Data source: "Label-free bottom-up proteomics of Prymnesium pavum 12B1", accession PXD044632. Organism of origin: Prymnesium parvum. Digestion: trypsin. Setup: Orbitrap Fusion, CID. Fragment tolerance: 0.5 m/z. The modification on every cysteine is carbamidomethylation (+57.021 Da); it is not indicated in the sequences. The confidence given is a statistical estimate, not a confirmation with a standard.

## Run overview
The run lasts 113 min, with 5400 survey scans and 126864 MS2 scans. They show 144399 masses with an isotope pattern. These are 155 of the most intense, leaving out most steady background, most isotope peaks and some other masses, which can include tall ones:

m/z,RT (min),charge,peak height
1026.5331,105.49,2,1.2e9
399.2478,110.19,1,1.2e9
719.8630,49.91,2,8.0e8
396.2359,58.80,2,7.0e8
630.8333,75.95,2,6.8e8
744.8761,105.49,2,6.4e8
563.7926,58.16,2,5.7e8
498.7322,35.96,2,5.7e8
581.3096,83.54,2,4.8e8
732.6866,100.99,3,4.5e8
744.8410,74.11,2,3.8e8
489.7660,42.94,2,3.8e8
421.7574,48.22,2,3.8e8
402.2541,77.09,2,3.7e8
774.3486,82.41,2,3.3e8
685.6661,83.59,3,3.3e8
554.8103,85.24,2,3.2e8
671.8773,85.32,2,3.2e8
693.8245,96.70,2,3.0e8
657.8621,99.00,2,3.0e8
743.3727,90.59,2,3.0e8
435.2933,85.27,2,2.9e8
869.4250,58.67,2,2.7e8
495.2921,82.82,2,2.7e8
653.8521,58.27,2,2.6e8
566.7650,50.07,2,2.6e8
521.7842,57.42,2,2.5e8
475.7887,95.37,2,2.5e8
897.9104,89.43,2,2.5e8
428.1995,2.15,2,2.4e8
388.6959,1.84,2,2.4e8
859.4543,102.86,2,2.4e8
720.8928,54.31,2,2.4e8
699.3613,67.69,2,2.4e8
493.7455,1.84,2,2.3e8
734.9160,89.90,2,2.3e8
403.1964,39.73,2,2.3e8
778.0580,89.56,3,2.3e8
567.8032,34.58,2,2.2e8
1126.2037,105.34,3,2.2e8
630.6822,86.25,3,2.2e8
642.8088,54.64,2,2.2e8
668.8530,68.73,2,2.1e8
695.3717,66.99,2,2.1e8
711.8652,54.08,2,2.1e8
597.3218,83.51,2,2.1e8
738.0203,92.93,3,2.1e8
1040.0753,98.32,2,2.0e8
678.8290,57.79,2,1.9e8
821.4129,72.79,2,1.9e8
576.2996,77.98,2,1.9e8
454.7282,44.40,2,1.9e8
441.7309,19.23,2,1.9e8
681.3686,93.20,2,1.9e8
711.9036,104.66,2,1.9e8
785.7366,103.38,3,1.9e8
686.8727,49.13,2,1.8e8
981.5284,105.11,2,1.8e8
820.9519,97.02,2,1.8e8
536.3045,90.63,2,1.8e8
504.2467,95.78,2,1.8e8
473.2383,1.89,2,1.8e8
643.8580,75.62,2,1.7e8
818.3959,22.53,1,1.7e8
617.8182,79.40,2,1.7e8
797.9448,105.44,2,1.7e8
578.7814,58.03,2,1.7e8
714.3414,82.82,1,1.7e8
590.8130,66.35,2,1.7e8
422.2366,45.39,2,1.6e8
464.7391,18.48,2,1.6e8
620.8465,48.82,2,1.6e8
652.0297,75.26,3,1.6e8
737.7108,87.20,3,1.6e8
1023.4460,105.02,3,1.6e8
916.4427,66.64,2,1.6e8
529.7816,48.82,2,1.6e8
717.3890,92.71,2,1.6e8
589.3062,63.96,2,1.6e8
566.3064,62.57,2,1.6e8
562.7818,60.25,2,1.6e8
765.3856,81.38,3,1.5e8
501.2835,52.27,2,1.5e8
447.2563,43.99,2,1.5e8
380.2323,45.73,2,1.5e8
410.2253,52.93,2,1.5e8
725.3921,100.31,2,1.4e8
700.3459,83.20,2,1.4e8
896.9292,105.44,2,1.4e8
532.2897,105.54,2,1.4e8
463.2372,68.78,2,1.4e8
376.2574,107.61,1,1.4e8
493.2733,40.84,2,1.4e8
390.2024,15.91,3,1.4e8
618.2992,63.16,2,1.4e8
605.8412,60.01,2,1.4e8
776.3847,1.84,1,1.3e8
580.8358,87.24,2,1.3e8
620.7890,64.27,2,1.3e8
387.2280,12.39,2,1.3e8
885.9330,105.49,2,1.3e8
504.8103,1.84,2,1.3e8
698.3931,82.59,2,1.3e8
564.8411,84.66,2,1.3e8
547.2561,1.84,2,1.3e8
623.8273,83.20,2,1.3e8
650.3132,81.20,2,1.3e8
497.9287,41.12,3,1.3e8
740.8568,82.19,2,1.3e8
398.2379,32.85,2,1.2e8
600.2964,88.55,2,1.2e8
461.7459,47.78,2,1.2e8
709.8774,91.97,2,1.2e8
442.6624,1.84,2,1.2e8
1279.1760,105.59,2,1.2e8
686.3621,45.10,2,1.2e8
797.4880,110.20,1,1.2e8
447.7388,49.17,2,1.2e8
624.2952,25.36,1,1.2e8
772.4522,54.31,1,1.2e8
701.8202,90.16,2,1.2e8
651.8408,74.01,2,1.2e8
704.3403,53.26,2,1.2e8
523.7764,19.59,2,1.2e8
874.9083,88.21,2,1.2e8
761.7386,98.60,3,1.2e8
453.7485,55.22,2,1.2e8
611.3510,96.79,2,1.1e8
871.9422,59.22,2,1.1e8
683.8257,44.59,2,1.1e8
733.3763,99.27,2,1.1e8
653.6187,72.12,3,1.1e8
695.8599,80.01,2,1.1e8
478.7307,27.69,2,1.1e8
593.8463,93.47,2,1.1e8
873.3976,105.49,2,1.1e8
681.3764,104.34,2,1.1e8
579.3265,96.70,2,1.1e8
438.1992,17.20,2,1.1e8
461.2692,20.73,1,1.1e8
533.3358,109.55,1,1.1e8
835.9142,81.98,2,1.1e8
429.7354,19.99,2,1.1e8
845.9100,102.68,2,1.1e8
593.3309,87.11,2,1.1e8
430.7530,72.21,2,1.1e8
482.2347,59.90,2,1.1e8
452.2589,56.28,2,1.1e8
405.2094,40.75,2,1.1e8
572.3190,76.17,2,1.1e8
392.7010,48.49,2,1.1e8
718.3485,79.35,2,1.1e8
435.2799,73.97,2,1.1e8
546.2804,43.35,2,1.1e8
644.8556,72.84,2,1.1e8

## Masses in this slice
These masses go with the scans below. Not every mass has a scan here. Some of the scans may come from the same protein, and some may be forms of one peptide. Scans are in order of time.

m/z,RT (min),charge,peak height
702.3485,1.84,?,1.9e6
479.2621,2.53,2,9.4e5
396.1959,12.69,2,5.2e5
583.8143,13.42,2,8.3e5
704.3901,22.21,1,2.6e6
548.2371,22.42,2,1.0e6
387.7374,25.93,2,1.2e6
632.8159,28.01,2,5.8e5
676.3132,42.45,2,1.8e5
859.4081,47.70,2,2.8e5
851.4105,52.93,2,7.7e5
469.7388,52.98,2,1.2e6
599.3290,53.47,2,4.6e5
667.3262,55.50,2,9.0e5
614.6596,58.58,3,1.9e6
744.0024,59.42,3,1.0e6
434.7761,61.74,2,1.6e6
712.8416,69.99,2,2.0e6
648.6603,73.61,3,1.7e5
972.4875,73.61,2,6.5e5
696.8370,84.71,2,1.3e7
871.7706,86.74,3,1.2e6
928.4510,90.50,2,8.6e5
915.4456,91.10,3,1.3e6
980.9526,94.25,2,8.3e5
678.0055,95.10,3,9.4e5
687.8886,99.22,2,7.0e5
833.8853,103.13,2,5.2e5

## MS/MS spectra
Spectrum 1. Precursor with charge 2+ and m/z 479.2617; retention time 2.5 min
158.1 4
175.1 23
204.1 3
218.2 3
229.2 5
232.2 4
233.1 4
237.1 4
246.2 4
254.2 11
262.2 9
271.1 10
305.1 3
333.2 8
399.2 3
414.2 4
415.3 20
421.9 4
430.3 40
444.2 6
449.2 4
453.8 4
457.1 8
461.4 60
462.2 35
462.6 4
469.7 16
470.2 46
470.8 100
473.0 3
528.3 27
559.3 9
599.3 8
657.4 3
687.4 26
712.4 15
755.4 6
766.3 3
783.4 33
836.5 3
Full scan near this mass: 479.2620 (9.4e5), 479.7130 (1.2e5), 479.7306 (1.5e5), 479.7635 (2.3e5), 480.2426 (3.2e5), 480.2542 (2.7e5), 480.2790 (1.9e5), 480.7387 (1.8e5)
Peak assignments: [(175.1, "y1 +R"), (246.2, "y2 +A"), (430.3, "y4 +AL"), (559.3, "y5 +E"), (687.4, "y6 +Q"), (271.1, "b2 +NR"), (399.2, "b3 +Q"), (528.3, "b4 +E"), (599.3, "b5 +A"), (712.4, "b6 +L"), (783.4, "b7 +A"), (158.1, "y1-NH3"), (229.2, "y2-NH3"), (254.2, "b2-NH3"), (766.3, "b7-NH3"), (755.4, "a7"), (470.2, "p-H2O^2+")]
Best hit: NRQEALAR (confidence 0.99)
Protein: PH domain-containing protein (AB1Y20_010556, A0AB34IPL7)

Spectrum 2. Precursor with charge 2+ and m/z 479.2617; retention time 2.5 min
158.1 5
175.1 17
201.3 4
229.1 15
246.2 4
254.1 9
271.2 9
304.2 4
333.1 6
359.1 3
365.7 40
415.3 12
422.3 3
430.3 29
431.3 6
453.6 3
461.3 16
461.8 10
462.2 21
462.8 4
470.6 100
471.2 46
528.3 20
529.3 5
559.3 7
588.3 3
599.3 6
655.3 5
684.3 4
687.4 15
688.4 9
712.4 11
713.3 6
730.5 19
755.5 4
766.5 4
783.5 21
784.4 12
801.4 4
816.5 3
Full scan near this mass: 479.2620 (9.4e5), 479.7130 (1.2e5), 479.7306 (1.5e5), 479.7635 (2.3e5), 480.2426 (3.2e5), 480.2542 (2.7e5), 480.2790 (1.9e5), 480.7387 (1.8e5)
Same precursor as scan 1 and at about the same time. Shared peaks include that scan's b5, b6, b7, y1, y2, y4, y5 and y6.
Peak assignments: [(175.1, "y1 +R"), (246.2, "y2 +A"), (430.3, "y4 +AL"), (559.3, "y5 +E"), (687.4, "y6 +Q"), (422.3, "y7^2+ +R"), (271.2, "b2 +NR"), (528.3, "b4 +QE"), (599.3, "b5 +A"), (712.4, "b6 +L"), (783.5, "b7 +A"), (158.1, "y1-NH3"), (229.1, "y2-NH3"), (254.1, "b2-NH3"), (766.5, "b7-NH3"), (755.5, "a7"), (470.6, "p-H2O^2+"), (471.2, "p-NH3^2+"), (431.3, "y4 13C"), (529.3, "b4 13C"), (713.3, "b6 13C"), (784.4, "b7 13C")]
Best hit: NRQEALAR (confidence 0.99)
Protein: PH domain-containing protein (AB1Y20_010556, A0AB34IPL7)

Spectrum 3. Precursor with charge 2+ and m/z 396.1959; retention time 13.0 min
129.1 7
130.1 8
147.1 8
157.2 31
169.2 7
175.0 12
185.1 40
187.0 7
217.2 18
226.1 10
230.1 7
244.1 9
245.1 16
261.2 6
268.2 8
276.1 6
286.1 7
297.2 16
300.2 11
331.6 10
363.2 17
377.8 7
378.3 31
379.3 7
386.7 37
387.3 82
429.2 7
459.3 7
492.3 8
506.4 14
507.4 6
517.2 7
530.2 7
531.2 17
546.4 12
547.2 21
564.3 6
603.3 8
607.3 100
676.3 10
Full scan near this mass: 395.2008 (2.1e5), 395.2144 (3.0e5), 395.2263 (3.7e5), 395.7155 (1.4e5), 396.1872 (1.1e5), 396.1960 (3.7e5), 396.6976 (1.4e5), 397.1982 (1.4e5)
Peak assignments: [(175.0, "y1 +R"), (276.1, "y2 +T"), (363.2, "y3 +S"), (492.3, "y4 +E"), (607.3, "y5 +D"), (185.1, "b2 +AL"), (300.2, "b3 +D"), (429.2, "b4 +E"), (157.2, "a2"), (387.3, "p-H2O^2+")]
Best hit: ALDESTR (confidence 0.99)
Protein: PH domain-containing protein (AB1Y20_010556, A0AB34IPL7)

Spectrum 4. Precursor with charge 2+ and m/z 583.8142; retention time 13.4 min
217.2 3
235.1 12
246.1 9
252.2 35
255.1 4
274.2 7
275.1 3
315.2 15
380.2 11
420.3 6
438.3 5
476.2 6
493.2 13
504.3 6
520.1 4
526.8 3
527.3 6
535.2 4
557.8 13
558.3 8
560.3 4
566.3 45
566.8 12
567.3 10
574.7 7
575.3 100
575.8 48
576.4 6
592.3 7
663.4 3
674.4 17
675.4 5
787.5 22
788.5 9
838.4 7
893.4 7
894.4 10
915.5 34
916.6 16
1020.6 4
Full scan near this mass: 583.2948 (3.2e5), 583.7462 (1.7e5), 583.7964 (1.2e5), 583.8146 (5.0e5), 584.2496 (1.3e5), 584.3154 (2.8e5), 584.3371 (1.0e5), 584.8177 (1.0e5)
Peak assignments: [(504.3, "y5"), (674.4, "y7 +VA"), (787.5, "y8 +L"), (915.5, "y9 +Q"), (526.8, "y10^2+ +H"), (252.2, "b2 +NH"), (380.2, "b3 +Q"), (493.2, "b4 +L"), (592.3, "b5 +V"), (663.4, "b6 +A"), (1020.6, "b10"), (558.3, "y6-NH3"), (235.1, "b2-NH3"), (476.2, "b4-NH3"), (575.8, "p-NH3^2+"), (675.4, "y7 13C"), (788.5, "y8 13C"), (916.6, "y9 13C")]
Best hit: NHQLVATNAAK (confidence 0.99)
Protein: histidine kinase (AB1Y20_010543, A0AB34JSY6)

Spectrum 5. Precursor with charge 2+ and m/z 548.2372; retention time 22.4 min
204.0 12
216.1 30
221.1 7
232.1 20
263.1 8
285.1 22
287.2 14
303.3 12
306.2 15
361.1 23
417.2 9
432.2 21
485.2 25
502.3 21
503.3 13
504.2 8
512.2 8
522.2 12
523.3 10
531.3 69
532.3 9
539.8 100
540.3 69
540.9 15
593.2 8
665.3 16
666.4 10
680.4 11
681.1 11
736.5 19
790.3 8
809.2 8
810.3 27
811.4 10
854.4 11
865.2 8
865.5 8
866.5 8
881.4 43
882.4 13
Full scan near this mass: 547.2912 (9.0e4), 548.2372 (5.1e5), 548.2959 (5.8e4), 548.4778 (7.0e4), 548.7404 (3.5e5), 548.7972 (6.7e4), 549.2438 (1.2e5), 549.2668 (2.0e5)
Peak assignments: [(306.2, "y2 +MR"), (522.2, "y4 +TD"), (593.2, "y5 +A"), (680.4, "y6 +S"), (809.2, "y7 +E"), (216.1, "b2 +NT"), (287.2, "b3 +A"), (790.3, "b8"), (485.2, "b5-H2O")]
Best hit: NTAESATDMR (confidence 0.99)
Protein: rRNA-processing protein EBP2 (AB1Y20_007937, A0AB34ISA6)

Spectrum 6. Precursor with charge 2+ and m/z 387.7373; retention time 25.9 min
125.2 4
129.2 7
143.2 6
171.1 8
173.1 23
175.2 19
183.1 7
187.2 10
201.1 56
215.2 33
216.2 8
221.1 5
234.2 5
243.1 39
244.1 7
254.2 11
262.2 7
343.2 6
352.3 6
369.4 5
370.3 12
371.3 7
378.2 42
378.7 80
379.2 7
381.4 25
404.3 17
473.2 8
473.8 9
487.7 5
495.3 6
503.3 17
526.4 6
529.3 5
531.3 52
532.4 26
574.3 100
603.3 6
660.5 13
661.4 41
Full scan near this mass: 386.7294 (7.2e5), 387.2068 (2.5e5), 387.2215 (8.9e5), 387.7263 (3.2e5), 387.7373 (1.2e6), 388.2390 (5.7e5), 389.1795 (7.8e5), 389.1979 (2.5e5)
Peak assignments: [(234.2, "y2 +SK"), (404.3, "y4 +AV"), (503.3, "y5 +V"), (574.3, "y6 +A"), (661.4, "y7 +S"), (201.1, "b2 +LS"), (129.2, "y1-H2O"), (183.1, "b2-H2O"), (254.2, "b3-H2O"), (173.1, "a2"), (378.7, "p-H2O^2+")]
Best hit: LSAVAVSK (confidence 0.99)
Protein: histidine kinase (AB1Y20_010543, A0AB34JSY6)

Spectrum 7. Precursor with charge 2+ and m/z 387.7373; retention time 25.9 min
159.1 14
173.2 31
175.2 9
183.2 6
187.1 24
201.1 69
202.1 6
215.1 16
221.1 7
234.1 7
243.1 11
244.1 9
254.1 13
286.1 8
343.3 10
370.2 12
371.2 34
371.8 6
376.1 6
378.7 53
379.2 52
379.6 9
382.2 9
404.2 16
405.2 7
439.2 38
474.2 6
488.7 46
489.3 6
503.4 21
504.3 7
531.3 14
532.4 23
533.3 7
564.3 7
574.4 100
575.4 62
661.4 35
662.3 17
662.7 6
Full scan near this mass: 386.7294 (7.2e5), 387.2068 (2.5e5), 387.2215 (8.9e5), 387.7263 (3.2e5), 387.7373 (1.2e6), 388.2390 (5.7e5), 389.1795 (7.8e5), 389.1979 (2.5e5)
Same precursor as scan 6 and at about the same time. Recurring here: scan 6's b2, y2, y4, y5, y6 and y7.
Peak assignments: [(234.1, "y2 +SK"), (404.2, "y4 +AV"), (503.4, "y5 +V"), (574.4, "y6 +A"), (661.4, "y7 +S"), (201.1, "b2 +LS"), (371.2, "b4 +AV"), (183.2, "b2-H2O"), (254.1, "b3-H2O"), (173.2, "a2"), (378.7, "p-H2O^2+"), (504.3, "y5 13C"), (662.3, "y7 13C")]
Best hit: LSAVAVSK (confidence 0.99)
Protein: histidine kinase (AB1Y20_010543, A0AB34JSY6)

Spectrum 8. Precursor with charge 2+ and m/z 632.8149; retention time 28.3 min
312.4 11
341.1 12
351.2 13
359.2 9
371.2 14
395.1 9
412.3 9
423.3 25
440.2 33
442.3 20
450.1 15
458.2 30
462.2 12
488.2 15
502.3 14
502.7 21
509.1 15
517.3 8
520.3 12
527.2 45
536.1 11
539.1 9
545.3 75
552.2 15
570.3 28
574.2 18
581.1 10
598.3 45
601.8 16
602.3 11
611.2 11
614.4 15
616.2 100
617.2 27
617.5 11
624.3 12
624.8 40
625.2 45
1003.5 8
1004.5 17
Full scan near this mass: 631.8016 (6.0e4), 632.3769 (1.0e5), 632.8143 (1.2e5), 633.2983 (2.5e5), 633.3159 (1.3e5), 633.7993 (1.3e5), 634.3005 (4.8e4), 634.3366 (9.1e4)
Peak assignments: no assignments
Best hit: none found

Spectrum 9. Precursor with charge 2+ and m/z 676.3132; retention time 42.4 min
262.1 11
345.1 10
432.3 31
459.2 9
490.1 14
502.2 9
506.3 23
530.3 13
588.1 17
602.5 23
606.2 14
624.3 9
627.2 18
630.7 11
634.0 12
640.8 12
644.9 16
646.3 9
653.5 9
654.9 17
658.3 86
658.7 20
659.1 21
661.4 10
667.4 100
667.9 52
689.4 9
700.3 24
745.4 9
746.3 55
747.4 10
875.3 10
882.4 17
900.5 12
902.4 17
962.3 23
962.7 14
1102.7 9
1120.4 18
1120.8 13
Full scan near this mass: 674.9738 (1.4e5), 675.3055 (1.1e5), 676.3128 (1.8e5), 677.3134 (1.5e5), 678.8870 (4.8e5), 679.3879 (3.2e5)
Peak assignments: [(262.1, "y2 +SR"), (432.3, "y4 +GL"), (602.5, "y6 +GL"), (689.4, "y7 +S"), (746.3, "y8 +G"), (875.3, "y9 +E"), (962.3, "y10 +S"), (1120.4, "y12 +GT"), (640.8, "y13^2+ +C"), (606.2, "b6"), (459.2, "b5-H2O"), (588.1, "b6-H2O"), (902.4, "b10-H2O"), (667.4, "p-H2O^2+"), (747.4, "y8 13C")]
Best hit: ACGTSEGSGLGLSR (confidence 0.99)
Protein: PDZ domain-containing protein (AB1Y20_001530, A0AB34K8X7)

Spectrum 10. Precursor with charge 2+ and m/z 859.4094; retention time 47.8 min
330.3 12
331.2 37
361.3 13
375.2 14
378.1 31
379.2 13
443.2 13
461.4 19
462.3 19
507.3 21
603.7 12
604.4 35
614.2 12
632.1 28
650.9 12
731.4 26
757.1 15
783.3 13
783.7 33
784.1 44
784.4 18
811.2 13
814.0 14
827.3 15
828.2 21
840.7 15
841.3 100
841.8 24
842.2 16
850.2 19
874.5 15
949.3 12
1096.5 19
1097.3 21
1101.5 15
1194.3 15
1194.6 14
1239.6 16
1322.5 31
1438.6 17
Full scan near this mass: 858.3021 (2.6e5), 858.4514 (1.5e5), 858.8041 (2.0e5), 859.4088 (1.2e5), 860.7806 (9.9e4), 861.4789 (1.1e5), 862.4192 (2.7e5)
Peak assignments: [(375.2, "y3 +EAR"), (632.1, "y5 +EQ"), (731.4, "y6 +V"), (1101.5, "y9 +QEI"), (361.3, "b3 +M[+15.9949]VN"), (874.5, "b7"), (827.3, "y7-NH3"), (850.2, "p-H2O^2+")]
Best hit: M[+15.9949]VNQQQEIVEQEAR (confidence 0.90)
Protein: rRNA-processing protein EBP2 (AB1Y20_007937, A0AB34ISA6)

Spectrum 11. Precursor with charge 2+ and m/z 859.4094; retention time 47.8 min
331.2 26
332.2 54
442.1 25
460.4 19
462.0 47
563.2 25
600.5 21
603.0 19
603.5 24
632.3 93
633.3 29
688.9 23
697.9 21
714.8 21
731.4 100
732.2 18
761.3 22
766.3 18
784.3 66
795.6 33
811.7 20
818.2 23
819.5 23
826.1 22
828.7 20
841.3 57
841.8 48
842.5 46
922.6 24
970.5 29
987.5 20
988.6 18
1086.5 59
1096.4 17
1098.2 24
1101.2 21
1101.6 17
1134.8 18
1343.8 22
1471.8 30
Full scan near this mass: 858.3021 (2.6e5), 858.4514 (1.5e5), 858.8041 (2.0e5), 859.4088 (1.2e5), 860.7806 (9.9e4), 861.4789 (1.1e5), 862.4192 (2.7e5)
The same precursor as scan 10 and at about the same time. Shared peaks include that scan's y5, y6 and y9.
Peak assignments: [(632.3, "y5"), (731.4, "y6 +V"), (1101.6, "y9 +QEI"), (1471.8, "y12 +NQQ"), (987.5, "b8"), (1086.5, "b9 +V"), (1343.8, "b11 +EQ"), (970.5, "b8-NH3"), (633.3, "y5 13C"), (732.2, "y6 13C")]
Best hit: M[+15.9949]VNQQQEIVEQEAR (confidence 0.90)
Protein: rRNA-processing protein EBP2 (AB1Y20_007937, A0AB34ISA6)

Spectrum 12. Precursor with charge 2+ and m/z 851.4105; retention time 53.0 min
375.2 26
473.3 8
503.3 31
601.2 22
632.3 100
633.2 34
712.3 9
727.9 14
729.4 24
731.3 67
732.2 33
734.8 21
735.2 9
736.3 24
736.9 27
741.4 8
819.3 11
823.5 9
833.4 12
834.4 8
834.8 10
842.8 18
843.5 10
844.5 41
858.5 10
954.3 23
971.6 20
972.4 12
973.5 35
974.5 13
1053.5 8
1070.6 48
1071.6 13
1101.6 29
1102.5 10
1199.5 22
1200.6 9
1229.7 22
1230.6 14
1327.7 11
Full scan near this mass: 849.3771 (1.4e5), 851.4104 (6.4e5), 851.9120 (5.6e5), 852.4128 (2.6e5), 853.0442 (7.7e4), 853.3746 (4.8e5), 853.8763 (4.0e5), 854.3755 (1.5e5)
Compared with scan 10, this peptide measures about 16.00 Da lighter. Recurring here: scan 10's y3, y5, y6 and y9. Moved by the same mass: that scan's b7 to 858.5.
Peak assignments: [(375.2, "y3 +EAR"), (503.3, "y4 +Q"), (632.3, "y5 +E"), (731.3, "y6 +V"), (844.5, "y7 +I"), (973.5, "y8 +E"), (1101.6, "y9 +Q"), (1229.7, "y10 +Q"), (473.3, "b4"), (601.2, "b5 +Q"), (729.4, "b6 +Q"), (858.5, "b7 +E"), (971.6, "b8 +I"), (1070.6, "b9 +V"), (1199.5, "b10 +E"), (1327.7, "b11 +Q"), (712.3, "b6-NH3"), (1053.5, "b9-NH3"), (633.2, "y5 13C"), (732.2, "y6 13C"), (972.4, "b8 13C"), (974.5, "y8 13C"), (1071.6, "b9 13C"), (1102.5, "y9 13C"), (1200.6, "b10 13C"), (1230.6, "y10 13C")]
Best hit: MVNQQQEIVEQEAR (confidence 0.99)
Protein: rRNA-processing protein EBP2 (AB1Y20_007937, A0AB34ISA6)

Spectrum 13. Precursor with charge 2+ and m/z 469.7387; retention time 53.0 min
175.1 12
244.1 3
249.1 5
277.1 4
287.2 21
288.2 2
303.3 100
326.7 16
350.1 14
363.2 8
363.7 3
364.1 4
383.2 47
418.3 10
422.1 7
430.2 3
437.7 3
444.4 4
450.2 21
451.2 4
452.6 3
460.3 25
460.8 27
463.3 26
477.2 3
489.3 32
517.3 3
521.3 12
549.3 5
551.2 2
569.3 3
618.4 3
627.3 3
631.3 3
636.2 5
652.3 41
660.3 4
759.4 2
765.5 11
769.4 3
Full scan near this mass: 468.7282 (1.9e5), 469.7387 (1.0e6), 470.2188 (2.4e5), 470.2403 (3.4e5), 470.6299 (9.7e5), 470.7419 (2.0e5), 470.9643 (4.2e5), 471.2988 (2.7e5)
Peak assignments: [(175.1, "y1 +R"), (303.3, "y2 +K"), (418.3, "y3 +D"), (489.3, "y4 +A"), (652.3, "y5 +Y"), (326.7, "y5^2+"), (765.5, "y6 +L"), (383.2, "y6^2+"), (287.2, "b2 +[+42.0106]-ML"), (450.2, "b3 +Y"), (521.3, "b4 +A"), (636.2, "b5 +D"), (618.4, "b5-H2O"), (422.1, "a3"), (460.8, "p-H2O^2+"), (451.2, "b3 13C")]
Best hit: [+42.0106]-MLYADKR (confidence 0.99)
Protein: Uncharacterized protein (AB1Y20_016057, A0AB34K0A1)

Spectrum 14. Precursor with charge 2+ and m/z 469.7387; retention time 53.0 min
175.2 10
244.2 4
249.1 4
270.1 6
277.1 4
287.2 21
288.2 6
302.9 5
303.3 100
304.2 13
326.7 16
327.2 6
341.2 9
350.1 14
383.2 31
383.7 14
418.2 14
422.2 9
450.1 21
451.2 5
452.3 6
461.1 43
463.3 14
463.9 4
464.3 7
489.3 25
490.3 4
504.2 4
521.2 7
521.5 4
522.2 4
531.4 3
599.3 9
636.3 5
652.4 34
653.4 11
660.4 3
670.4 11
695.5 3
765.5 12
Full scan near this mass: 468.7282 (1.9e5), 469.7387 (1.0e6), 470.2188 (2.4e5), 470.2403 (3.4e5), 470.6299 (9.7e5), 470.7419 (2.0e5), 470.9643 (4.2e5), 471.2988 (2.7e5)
The same precursor as scan 13 and at about the same time. Recurring here: scan 13's y1, y2, y3, y4, y5, y5^2+, y6 and y6^2+.
Peak assignments: [(175.2, "y1 +R"), (303.3, "y2 +K"), (418.2, "y3 +D"), (489.3, "y4 +A"), (652.4, "y5 +Y"), (326.7, "y5^2+"), (765.5, "y6 +L"), (383.2, "y6^2+"), (287.2, "b2 +[+42.0106]-ML"), (450.1, "b3 +Y"), (521.2, "b4 +A"), (636.3, "b5 +D"), (270.1, "b2-NH3"), (504.2, "b4-NH3"), (422.2, "a3"), (461.1, "p-H2O^2+"), (451.2, "b3 13C"), (490.3, "y4 13C"), (653.4, "y5 13C")]
Best hit: [+42.0106]-MLYADKR (confidence 0.99)
Protein: Uncharacterized protein (AB1Y20_016057, A0AB34K0A1)

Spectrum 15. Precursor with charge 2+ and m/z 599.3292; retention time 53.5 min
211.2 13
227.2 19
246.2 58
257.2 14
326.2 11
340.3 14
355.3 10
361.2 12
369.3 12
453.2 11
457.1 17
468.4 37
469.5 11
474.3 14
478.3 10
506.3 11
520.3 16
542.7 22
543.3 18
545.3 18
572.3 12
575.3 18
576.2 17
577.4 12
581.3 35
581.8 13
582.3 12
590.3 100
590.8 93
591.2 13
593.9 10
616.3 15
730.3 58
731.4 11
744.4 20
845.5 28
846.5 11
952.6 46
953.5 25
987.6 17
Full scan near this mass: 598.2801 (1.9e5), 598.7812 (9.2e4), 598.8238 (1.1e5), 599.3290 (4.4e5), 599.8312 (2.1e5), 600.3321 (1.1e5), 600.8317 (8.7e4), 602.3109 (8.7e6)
Peak assignments: [(246.2, "y2 +AR"), (361.2, "y3 +D"), (474.3, "y4 +I"), (545.3, "y5 +A"), (616.3, "y6 +A"), (744.4, "y7 +Q"), (845.5, "y8 +T"), (987.6, "y10 +AA"), (211.2, "b2 +LP"), (952.6, "b10"), (590.3, "p-H2O^2+"), (846.5, "y8 13C"), (953.5, "b10 13C")]
Best hit: LPAATQAAIDAR (confidence 0.99)
Protein: NADP-dependent oxidoreductase domain-containing protein (AB1Y20_015846, A0AB34JYY0)

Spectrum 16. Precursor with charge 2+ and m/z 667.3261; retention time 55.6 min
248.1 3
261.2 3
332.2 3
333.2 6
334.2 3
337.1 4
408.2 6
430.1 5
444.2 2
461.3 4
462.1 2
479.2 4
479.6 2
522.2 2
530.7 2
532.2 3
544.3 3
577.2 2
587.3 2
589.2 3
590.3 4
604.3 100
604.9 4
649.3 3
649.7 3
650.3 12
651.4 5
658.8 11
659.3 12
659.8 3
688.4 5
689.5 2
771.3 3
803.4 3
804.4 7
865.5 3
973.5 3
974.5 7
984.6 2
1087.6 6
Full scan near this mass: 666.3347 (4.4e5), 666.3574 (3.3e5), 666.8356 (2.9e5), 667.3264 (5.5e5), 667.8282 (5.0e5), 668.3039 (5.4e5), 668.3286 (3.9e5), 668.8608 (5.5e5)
Peak assignments: [(461.3, "y4"), (589.2, "y5 +Q"), (688.4, "y6 +V"), (803.4, "y7 +D"), (248.1, "b2 +SC"), (444.2, "y4-NH3"), (689.5, "y6 13C")]
Best hit: SCIGLDVQQTGR (confidence 0.90)
Protein: histidine kinase (AB1Y20_010543, A0AB34JSY6)

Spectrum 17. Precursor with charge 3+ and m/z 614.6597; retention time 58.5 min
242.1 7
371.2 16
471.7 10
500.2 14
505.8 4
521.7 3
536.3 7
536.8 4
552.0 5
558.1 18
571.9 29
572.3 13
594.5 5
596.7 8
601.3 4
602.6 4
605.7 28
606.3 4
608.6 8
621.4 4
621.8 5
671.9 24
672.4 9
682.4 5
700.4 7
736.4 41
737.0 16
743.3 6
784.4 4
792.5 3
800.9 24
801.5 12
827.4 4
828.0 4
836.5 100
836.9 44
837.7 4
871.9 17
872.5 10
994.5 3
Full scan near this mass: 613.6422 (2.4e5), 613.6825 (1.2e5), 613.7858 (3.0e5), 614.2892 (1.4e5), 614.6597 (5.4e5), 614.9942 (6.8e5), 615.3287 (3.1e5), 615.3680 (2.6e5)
Peak assignments: [(471.7, "y8^2+"), (536.3, "y9^2+ +E"), (571.9, "y10^2+ +A"), (621.4, "y11^2+ +V"), (671.9, "y12^2+ +T"), (736.4, "y13^2+ +E"), (800.9, "y14^2+ +E"), (836.5, "y15^2+ +A"), (558.1, "y15^3+"), (871.9, "y16^2+ +A"), (242.1, "b3 +VAA"), (371.2, "b4 +E"), (500.2, "b5 +E"), (601.3, "b6 +T"), (827.4, "y15-H2O^2+"), (682.4, "b7-H2O"), (505.8, "b10-H2O^2+")]
Best hit: VAAEETVAEQPRPVAFK (confidence 0.99)
Protein: PH domain-containing protein (AB1Y20_010556, A0AB34IPL7)

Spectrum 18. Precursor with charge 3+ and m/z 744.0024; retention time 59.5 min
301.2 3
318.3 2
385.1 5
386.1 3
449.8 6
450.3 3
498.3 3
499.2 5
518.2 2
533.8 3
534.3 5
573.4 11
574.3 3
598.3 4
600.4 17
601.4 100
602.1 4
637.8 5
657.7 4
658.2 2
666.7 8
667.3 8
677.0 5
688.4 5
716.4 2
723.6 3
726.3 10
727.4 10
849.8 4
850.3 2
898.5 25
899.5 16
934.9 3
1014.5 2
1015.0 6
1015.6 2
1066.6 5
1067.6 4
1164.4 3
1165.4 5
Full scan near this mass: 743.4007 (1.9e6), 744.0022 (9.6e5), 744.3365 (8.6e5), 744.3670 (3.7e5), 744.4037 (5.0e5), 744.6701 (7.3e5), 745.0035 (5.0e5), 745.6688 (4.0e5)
Peak assignments: [(573.4, "y5"), (688.4, "y6 +D"), (898.5, "y8 +PL"), (449.8, "y8^2+"), (1066.6, "y10 +PA"), (533.8, "y10^2+"), (726.3, "y13^2+ +HSC"), (1014.5, "y18^2+"), (1164.4, "b10"), (666.7, "b12^2+ +PA"), (574.3, "y5 13C"), (899.5, "y8 13C"), (1067.6, "y10 13C")]
Best hit: TTCAVSCHSCPAPLDPSLTR (confidence 0.90)
Protein: Peptidylprolyl isomerase (AB1Y20_013552, A0AB34II69)

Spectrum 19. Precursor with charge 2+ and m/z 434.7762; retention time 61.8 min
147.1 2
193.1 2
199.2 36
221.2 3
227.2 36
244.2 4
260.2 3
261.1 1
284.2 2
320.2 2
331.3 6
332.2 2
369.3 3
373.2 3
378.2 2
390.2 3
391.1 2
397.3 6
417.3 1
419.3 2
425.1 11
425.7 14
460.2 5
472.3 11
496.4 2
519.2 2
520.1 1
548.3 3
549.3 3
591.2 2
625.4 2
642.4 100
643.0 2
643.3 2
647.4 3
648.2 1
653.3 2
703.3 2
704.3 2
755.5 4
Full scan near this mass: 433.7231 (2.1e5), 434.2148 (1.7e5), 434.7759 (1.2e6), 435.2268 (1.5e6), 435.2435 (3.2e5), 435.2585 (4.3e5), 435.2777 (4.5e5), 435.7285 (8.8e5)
Peak assignments: [(147.1, "y1 +K"), (244.2, "y2 +P"), (373.2, "y3 +E"), (472.3, "y4 +V"), (642.4, "y6 +GL"), (755.5, "y7 +I"), (227.2, "b2 +II"), (284.2, "b3 +G"), (397.3, "b4 +L"), (496.4, "b5 +V"), (199.2, "a2"), (425.7, "p-H2O^2+")]
Best hit: IIGLVEPK (confidence 0.99)
Protein: Uncharacterized protein (AB1Y20_016057, A0AB34K0A1)

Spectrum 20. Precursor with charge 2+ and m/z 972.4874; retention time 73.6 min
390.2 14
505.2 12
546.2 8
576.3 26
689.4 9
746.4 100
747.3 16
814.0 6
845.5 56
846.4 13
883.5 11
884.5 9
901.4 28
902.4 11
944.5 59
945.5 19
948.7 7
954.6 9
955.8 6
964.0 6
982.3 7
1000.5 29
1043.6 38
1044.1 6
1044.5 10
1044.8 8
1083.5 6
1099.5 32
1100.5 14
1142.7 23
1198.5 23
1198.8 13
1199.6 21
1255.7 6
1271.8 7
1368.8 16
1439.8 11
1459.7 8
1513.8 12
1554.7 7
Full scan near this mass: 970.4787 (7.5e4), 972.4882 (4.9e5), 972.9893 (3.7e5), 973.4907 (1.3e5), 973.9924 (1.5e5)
Peak assignments: [(390.2, "y4"), (505.2, "y5 +D"), (576.3, "y6 +A"), (689.4, "y7 +L"), (746.4, "y8 +G"), (845.5, "y9 +V"), (944.5, "y10 +V"), (1043.6, "y11 +V"), (1142.7, "y12 +V"), (1513.8, "y15 +DQQ"), (546.2, "b6"), (901.4, "b9 +QQV"), (1000.5, "b10 +V"), (1099.5, "b11 +V"), (1198.5, "b12 +V"), (1255.7, "b13 +G"), (1368.8, "b14 +L"), (1439.8, "b15 +A"), (1554.7, "b16 +D"), (883.5, "b9-H2O"), (982.3, "b10-H2O"), (747.3, "y8 13C"), (846.4, "y9 13C"), (902.4, "b9 13C"), (945.5, "y10 13C"), (1100.5, "b11 13C")]
Best hit: SGSAQDQQVVVVGLADGGTR (confidence 0.99)
Protein: PH domain-containing protein (AB1Y20_010556, A0AB34IPL7)

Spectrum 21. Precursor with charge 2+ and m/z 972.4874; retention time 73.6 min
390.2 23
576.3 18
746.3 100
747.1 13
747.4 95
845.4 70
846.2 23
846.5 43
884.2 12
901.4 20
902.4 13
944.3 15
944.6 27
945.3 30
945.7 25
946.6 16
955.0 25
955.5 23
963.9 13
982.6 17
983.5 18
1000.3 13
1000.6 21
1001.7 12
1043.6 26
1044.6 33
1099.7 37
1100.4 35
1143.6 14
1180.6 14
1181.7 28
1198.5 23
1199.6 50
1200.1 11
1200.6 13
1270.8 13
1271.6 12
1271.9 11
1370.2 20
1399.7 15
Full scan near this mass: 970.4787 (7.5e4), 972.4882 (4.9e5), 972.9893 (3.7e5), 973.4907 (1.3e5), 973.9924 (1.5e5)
The same precursor as scan 20 and at about the same time. Recurring here: that scan's b11, b12, y4, y6, y8, y9, y10 and y11.
Peak assignments: [(390.2, "y4"), (576.3, "y6 +AD"), (746.3, "y8 +GL"), (845.4, "y9 +V"), (944.6, "y10 +V"), (1043.6, "y11 +V"), (1270.8, "y13 +QV"), (901.4, "b9"), (1000.6, "b10 +V"), (1099.7, "b11 +V"), (1198.5, "b12 +V"), (982.6, "b10-H2O"), (983.5, "b10-NH3"), (1180.6, "b12-H2O"), (1181.7, "b12-NH3"), (902.4, "b9 13C"), (1001.7, "b10 13C")]
Best hit: SGSAQDQQVVVVGLADGGTR (confidence 0.90)
Protein: PH domain-containing protein (AB1Y20_010556, A0AB34IPL7)

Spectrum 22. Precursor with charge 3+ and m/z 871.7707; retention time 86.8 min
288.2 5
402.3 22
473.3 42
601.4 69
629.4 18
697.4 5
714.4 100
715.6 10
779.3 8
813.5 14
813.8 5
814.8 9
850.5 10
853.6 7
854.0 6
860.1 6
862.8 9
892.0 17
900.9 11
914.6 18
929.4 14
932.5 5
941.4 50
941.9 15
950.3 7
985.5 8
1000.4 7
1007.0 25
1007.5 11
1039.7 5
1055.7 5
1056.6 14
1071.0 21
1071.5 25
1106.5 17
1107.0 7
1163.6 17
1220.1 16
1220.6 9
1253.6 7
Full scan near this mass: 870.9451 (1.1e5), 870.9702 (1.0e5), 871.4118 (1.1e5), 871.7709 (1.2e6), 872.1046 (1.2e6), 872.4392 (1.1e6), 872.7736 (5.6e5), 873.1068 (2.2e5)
Peak assignments: [(288.2, "y2 +IR"), (402.3, "y3 +N"), (473.3, "y4 +A"), (601.4, "y5 +Q"), (714.4, "y6 +L"), (914.6, "y8 +TV"), (985.5, "y9 +A"), (1056.6, "y10 +A"), (629.4, "b7"), (779.3, "b16^2+"), (850.5, "b18^2+ +AA"), (900.9, "b19^2+ +T"), (950.3, "b20^2+ +V"), (1007.0, "b21^2+ +L"), (1071.5, "b22^2+ +Q"), (1106.5, "b23^2+ +A"), (1163.6, "b24^2+ +N"), (1220.1, "b25^2+ +I"), (697.4, "y6-NH3"), (1039.7, "y10-NH3"), (892.0, "b19-H2O^2+"), (941.4, "b20-H2O^2+"), (813.5, "y7 or a9"), (814.8, "y24^3+ or b17^2+"), (715.6, "y6 13C")]
Best hit: ATADAAKPDENSSEAVAATVLQANIR (confidence 0.90)
Protein: PH domain-containing protein (AB1Y20_010556, A0AB34IPL7)

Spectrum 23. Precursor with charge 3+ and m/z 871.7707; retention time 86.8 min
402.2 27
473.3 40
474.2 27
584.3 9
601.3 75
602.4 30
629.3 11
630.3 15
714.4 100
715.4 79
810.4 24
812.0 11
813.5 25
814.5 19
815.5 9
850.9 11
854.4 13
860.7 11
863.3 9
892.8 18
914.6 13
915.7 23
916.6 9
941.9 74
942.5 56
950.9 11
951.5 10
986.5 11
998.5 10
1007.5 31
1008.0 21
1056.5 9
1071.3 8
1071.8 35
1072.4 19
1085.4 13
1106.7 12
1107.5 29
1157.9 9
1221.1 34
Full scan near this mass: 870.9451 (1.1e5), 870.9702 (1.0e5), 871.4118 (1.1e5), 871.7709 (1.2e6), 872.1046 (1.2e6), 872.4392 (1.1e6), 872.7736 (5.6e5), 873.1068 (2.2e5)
The same precursor as scan 22 and at about the same time. Recurring here: that scan's b21^2+, b22^2+, b23^2+, y3, y4, y5, y6 and y8.
Peak assignments: [(402.2, "y3 +NIR"), (473.3, "y4 +A"), (601.3, "y5 +Q"), (714.4, "y6 +L"), (813.5, "y7 +V"), (914.6, "y8 +T"), (1221.1, "y24^2+"), (629.3, "b7"), (630.3, "b13^2+"), (950.9, "b20^2+"), (1007.5, "b21^2+ +L"), (1071.3, "b22^2+ +Q"), (1106.7, "b23^2+ +A"), (584.3, "y5-NH3"), (1056.5, "a11 or y10"), (602.4, "y5 13C")]
Best hit: ATADAAKPDENSSEAVAATVLQANIR (confidence 0.90)
Protein: PH domain-containing protein (AB1Y20_010556, A0AB34IPL7)

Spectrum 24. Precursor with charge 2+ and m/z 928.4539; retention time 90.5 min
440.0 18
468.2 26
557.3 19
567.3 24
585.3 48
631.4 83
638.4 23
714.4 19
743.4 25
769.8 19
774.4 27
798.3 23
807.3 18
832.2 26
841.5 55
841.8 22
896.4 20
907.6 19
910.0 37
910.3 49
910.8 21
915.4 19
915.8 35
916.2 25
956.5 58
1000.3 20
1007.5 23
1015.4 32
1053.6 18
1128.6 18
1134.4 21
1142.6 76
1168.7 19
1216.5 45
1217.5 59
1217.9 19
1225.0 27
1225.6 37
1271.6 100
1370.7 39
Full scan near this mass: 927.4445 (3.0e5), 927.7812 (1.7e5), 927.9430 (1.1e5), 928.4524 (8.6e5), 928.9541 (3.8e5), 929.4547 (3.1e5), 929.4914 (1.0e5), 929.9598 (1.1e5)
Peak assignments: [(631.4, "y7"), (841.5, "y9 +PL"), (956.5, "y10 +D"), (1142.6, "y12 +GE"), (1271.6, "y13 +E"), (1370.7, "y14 +V"), (585.3, "b5"), (714.4, "b6 +E"), (1015.4, "b9 +GED"), (1225.6, "b11 +PL"), (468.2, "b4-H2O"), (567.3, "b5-H2O"), (557.3, "a5"), (743.4, "a7")]
Best hit: ELGWVEGEDPLPSTAGAK (confidence 0.90)
Protein: PH domain-containing protein (AB1Y20_010556, A0AB34IPL7)

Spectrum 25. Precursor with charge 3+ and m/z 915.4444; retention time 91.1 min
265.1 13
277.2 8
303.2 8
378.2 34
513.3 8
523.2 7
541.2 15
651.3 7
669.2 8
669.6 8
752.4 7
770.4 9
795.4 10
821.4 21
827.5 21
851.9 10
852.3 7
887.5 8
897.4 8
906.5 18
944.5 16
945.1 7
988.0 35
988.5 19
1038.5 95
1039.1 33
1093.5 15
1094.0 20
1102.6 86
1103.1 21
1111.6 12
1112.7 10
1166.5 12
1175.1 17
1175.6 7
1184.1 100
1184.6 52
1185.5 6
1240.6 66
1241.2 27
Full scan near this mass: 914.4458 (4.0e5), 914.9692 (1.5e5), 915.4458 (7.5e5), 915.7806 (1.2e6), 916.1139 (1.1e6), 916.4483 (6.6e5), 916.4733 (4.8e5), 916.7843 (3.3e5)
Peak assignments: [(303.2, "y3 +GVK"), (795.4, "y15^2+"), (851.9, "y16^2+ +L"), (887.5, "y17^2+ +A"), (944.5, "y18^2+ +N"), (988.0, "y19^2+ +S"), (1038.5, "y20^2+ +T"), (1102.6, "y21^2+ +Q"), (1184.1, "y22^2+ +Y"), (1240.6, "y23^2+ +L"), (265.1, "b2 +TY"), (378.2, "b3 +L"), (541.2, "b4 +Y"), (669.2, "b5 +Q"), (770.4, "b6 +T"), (1093.5, "y21-H2O^2+"), (1175.1, "y22-H2O^2+"), (523.2, "b4-H2O"), (651.3, "b5-H2O"), (752.4, "b6-H2O"), (513.3, "a4")]
Best hit: TYLYQTSNALDLESAGNRLDTDGVK (confidence 0.90)
Protein: Isovaleryl-CoA dehydrogenase (AB1Y20_014616, A0AB34IB45)

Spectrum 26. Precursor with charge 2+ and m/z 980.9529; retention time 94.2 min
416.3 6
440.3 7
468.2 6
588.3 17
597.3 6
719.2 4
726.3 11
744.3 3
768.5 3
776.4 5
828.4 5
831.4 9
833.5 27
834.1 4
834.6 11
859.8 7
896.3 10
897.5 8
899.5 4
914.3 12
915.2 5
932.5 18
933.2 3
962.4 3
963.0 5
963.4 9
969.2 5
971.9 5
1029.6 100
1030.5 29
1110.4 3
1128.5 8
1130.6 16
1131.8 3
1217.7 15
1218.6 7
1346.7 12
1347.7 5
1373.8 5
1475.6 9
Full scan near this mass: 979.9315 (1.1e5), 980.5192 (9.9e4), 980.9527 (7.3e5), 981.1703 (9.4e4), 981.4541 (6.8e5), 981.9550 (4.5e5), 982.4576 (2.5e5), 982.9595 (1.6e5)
Peak assignments: [(416.3, "y4"), (588.3, "y6 +GD"), (776.4, "y8 +GM"), (833.5, "y9 +G"), (1029.6, "y11 +PV"), (1130.6, "y12 +T"), (1217.7, "y13 +S"), (1346.7, "y14 +E"), (1475.6, "y15 +E"), (859.8, "y17^2+ +GW"), (744.3, "b6"), (1128.5, "b10"), (1373.8, "b13 +GGM"), (468.2, "b4-H2O"), (597.3, "b5-H2O"), (726.3, "b6-H2O"), (914.3, "b8-H2O"), (1110.4, "b10-H2O"), (831.4, "b7 or y16^2+"), (932.5, "b8 or y10"), (971.9, "p-H2O^2+"), (915.2, "b8-H2O 13C"), (1030.5, "y11 13C"), (1218.6, "y13 13C"), (1347.7, "y14 13C")]
Best hit: ELGWEESTPVGGMGDGLAR (confidence 0.99)
Protein: PH domain-containing protein (AB1Y20_010556, A0AB34IPL7)

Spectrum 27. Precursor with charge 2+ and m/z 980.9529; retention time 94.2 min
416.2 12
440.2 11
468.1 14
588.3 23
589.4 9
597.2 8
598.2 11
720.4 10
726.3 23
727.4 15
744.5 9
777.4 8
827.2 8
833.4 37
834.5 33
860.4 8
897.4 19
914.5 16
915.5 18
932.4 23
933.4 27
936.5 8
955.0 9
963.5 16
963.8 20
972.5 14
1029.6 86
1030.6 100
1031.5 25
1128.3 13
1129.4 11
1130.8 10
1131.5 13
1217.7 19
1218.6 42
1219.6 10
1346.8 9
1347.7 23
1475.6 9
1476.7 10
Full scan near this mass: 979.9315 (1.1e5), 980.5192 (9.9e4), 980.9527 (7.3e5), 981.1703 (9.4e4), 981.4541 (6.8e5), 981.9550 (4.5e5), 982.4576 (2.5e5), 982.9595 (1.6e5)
Same precursor as scan 26 and at about the same time. Recurring here: that scan's y4, y6, y9, y11, y12, y13, y14 and y15.
Peak assignments: [(416.2, "y4"), (588.3, "y6 +GD"), (833.4, "y9 +GGM"), (1029.6, "y11 +PV"), (1130.8, "y12 +T"), (1217.7, "y13 +S"), (1346.8, "y14 +E"), (1475.6, "y15 +E"), (744.5, "b6"), (1128.3, "b10"), (468.1, "b4-H2O"), (597.2, "b5-H2O"), (726.3, "b6-H2O"), (914.5, "y10-H2O or b8-H2O"), (932.4, "b8 or y10"), (589.4, "y6 13C"), (1129.4, "b10 13C")]
Best hit: ELGWEESTPVGGMGDGLAR (confidence 0.99)
Protein: PH domain-containing protein (AB1Y20_010556, A0AB34IPL7)

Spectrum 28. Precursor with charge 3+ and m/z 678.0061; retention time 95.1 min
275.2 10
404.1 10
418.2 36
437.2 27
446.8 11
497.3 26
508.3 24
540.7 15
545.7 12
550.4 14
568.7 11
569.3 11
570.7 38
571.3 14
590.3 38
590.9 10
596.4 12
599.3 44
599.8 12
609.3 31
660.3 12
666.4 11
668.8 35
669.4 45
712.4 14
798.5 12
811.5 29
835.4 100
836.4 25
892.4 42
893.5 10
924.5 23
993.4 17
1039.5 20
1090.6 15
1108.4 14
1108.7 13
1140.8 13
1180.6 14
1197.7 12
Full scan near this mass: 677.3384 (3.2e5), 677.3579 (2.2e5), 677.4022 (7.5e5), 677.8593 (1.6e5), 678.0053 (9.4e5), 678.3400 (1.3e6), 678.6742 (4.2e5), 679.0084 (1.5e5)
Peak assignments: [(437.2, "y3 +FDR"), (508.3, "y4 +A"), (609.3, "y5 +T"), (835.4, "y7 +PE"), (418.2, "y7^2+"), (892.4, "y8 +G"), (446.8, "y8^2+"), (993.4, "y9 +T"), (497.3, "y9^2+"), (1108.4, "y10 +D"), (712.4, "b6"), (811.5, "b7 +V"), (924.5, "b8 +L"), (1039.5, "b9 +D"), (570.7, "b10^2+ +T"), (1197.7, "b11 +G"), (599.3, "b11^2+"), (798.5, "b15^2+"), (1180.6, "b11-NH3"), (590.3, "b11-H2O^2+"), (836.4, "y7 13C"), (893.5, "y8 13C")]
Best hit: LLHSFNVLDTGPETAFDR (confidence 0.99)
Protein: histidine kinase (AB1Y20_010543, A0AB34JSY6)

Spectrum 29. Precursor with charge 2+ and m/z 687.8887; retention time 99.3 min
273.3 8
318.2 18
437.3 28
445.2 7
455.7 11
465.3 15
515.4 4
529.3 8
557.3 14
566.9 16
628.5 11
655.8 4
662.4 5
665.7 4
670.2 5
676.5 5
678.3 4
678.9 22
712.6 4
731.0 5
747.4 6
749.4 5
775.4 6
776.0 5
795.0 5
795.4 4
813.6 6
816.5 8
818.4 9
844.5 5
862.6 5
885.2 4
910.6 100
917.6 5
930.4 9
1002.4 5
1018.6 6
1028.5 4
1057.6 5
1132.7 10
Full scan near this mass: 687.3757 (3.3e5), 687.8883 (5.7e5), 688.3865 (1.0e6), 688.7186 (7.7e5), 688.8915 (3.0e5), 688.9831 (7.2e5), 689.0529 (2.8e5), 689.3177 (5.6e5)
Peak assignments: [(557.3, "y5"), (628.5, "y6 +A"), (813.6, "y8 +NA"), (910.6, "y9 +P"), (455.7, "y9^2+"), (1057.6, "y10 +F"), (529.3, "y10^2+"), (318.2, "b3 +LGF"), (465.3, "b4 +F"), (676.5, "b6 +PN"), (747.4, "b7 +A"), (818.4, "b8 +A"), (1028.5, "b10 +PI"), (795.4, "y8-H2O"), (437.3, "a4"), (678.9, "p-H2O^2+")]
Best hit: LGFFPNAAPITVK (confidence 0.99)
Protein: Peptidylprolyl isomerase (AB1Y20_013552, A0AB34II69)

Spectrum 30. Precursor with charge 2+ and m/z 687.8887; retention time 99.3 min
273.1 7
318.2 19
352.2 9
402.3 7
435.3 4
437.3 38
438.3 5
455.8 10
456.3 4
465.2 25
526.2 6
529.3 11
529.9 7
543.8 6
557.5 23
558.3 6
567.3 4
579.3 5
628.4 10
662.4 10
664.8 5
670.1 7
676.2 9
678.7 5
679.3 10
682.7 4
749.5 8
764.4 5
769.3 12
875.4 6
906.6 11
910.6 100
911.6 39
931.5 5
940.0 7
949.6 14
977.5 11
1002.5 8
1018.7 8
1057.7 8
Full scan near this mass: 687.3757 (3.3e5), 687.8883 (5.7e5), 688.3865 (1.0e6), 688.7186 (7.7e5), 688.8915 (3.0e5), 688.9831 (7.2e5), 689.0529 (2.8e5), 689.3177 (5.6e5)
The same precursor as scan 29 and at about the same time. The peaks in common include that scan's b4, b6, y5, y6, y9, y9^2+, y10 and y10^2+.
Peak assignments: [(557.5, "y5"), (628.4, "y6 +A"), (910.6, "y9 +PNA"), (455.8, "y9^2+"), (1057.7, "y10 +F"), (529.3, "y10^2+"), (318.2, "b3 +LGF"), (465.2, "b4 +F"), (676.2, "b6 +PN"), (437.3, "a4"), (558.3, "y5 13C"), (911.6, "y9 13C")]
Best hit: LGFFPNAAPITVK (confidence 0.90)
Protein: Peptidylprolyl isomerase (AB1Y20_013552, A0AB34II69)

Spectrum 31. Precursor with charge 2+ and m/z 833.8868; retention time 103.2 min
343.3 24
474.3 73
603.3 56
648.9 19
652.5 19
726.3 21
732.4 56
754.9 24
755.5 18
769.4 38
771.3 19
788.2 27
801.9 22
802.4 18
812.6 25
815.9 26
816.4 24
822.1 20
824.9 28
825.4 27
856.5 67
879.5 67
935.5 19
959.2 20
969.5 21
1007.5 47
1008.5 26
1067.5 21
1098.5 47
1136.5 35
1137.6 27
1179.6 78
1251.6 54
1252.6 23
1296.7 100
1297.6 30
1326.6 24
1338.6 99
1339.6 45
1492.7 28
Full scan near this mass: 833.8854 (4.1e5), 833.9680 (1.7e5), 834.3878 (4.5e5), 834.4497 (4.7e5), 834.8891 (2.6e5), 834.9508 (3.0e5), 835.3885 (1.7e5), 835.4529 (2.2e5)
Peak assignments: [(474.3, "y3 +WIR"), (603.3, "y4 +E"), (732.4, "y5 +E"), (879.5, "y6 +F"), (1007.5, "y7 +Q"), (1136.5, "y8 +E"), (1251.6, "y9 +D"), (1338.6, "y10 +S"), (726.3, "y11^2+ +L"), (754.9, "y12^2+ +G"), (788.2, "b8"), (935.5, "b9 +F"), (1492.7, "b13"), (771.3, "b8-NH3"), (824.9, "p-H2O^2+"), (1008.5, "y7 13C"), (1137.6, "y8 13C"), (1252.6, "y9 13C"), (1339.6, "y10 13C")]
Best hit: SAGLSDEQFEEWIR (confidence 0.99)
Protein: EF-hand domain-containing protein (AB1Y20_015666, A0AB34K167)

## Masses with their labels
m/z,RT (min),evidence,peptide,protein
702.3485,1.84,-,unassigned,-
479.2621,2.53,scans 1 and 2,NRQEALAR,PH domain-containing protein (A0AB34IPL7)
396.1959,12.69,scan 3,ALDESTR,PH domain-containing protein (A0AB34IPL7)
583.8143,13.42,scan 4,NHQLVATNAAK,histidine kinase (A0AB34JSY6)
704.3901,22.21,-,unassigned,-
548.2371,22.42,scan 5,NTAESATDMR,rRNA-processing protein EBP2 (A0AB34ISA6)
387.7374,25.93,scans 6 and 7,LSAVAVSK,histidine kinase (A0AB34JSY6)
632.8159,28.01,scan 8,unassigned,-
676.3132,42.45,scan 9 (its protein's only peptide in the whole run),ACGTSEGSGLGLSR,PDZ domain-containing protein (A0AB34K8X7) (rests on one peptide)
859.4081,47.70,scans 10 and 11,M[+15.9949]VNQQQEIVEQEAR,rRNA-processing protein EBP2 (A0AB34ISA6)
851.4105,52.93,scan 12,MVNQQQEIVEQEAR,rRNA-processing protein EBP2 (A0AB34ISA6)
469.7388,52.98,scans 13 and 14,[+42.0106]-MLYADKR,Uncharacterized protein (A0AB34K0A1)
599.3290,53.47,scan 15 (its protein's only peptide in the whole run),LPAATQAAIDAR,NADP-dependent oxidoreductase domain-containing protein (A0AB34JYY0) (rests on one peptide)
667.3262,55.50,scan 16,SCIGLDVQQTGR,histidine kinase (A0AB34JSY6)
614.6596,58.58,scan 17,VAAEETVAEQPRPVAFK,PH domain-containing protein (A0AB34IPL7)
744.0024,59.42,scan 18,TTCAVSCHSCPAPLDPSLTR,Peptidylprolyl isomerase (A0AB34II69)
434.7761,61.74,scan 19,IIGLVEPK,Uncharacterized protein (A0AB34K0A1)
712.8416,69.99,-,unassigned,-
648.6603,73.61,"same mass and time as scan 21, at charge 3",SGSAQDQQVVVVGLADGGTR,PH domain-containing protein (A0AB34IPL7)
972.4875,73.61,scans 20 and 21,SGSAQDQQVVVVGLADGGTR,PH domain-containing protein (A0AB34IPL7)
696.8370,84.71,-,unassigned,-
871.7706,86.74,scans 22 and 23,ATADAAKPDENSSEAVAATVLQANIR,PH domain-containing protein (A0AB34IPL7)
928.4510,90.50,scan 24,ELGWVEGEDPLPSTAGAK,PH domain-containing protein (A0AB34IPL7)
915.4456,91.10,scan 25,TYLYQTSNALDLESAGNRLDTDGVK,Isovaleryl-CoA dehydrogenase (A0AB34IB45)
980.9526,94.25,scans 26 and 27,ELGWEESTPVGGMGDGLAR,PH domain-containing protein (A0AB34IPL7)
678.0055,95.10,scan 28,LLHSFNVLDTGPETAFDR,histidine kinase (A0AB34JSY6)
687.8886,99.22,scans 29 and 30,LGFFPNAAPITVK,Peptidylprolyl isomerase (A0AB34II69)
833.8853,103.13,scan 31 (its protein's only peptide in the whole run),SAGLSDEQFEEWIR,EF-hand domain-containing protein (A0AB34K167) (rests on one peptide)

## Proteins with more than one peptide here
- Scans 1, 2, 3, 17, 20, 21, 22, 23, 24, 26 and 27: 7 peptides of PH domain-containing protein (AB1Y20_010556, A0AB34IPL7). These scans cover residues 45-62, 70-95, 130-148, 302-321, 412-418, 443-450 and 500-516 of its 695 residues.
- Scans 4, 6, 7, 16 and 28: 4 peptides of histidine kinase (AB1Y20_010543, A0AB34JSY6). These scans cover residues 50-67, 95-106, 378-388 and 834-841 of its 956 residues.
- Scans 5, 10, 11 and 12: 2 peptides of rRNA-processing protein EBP2 (AB1Y20_007937, A0AB34ISA6). These scans cover residues 117-130 and 217-226 of its 292 residues.
- Scans 13, 14 and 19: 2 peptides of Uncharacterized protein (AB1Y20_016057, A0AB34K0A1). These scans cover residues 1-7 and 236-243 of its 270 residues.
- Scans 18, 29 and 30: 2 peptides of Peptidylprolyl isomerase (AB1Y20_013552, A0AB34II69). These scans cover residues 43-62 and 80-92 of its 239 residues.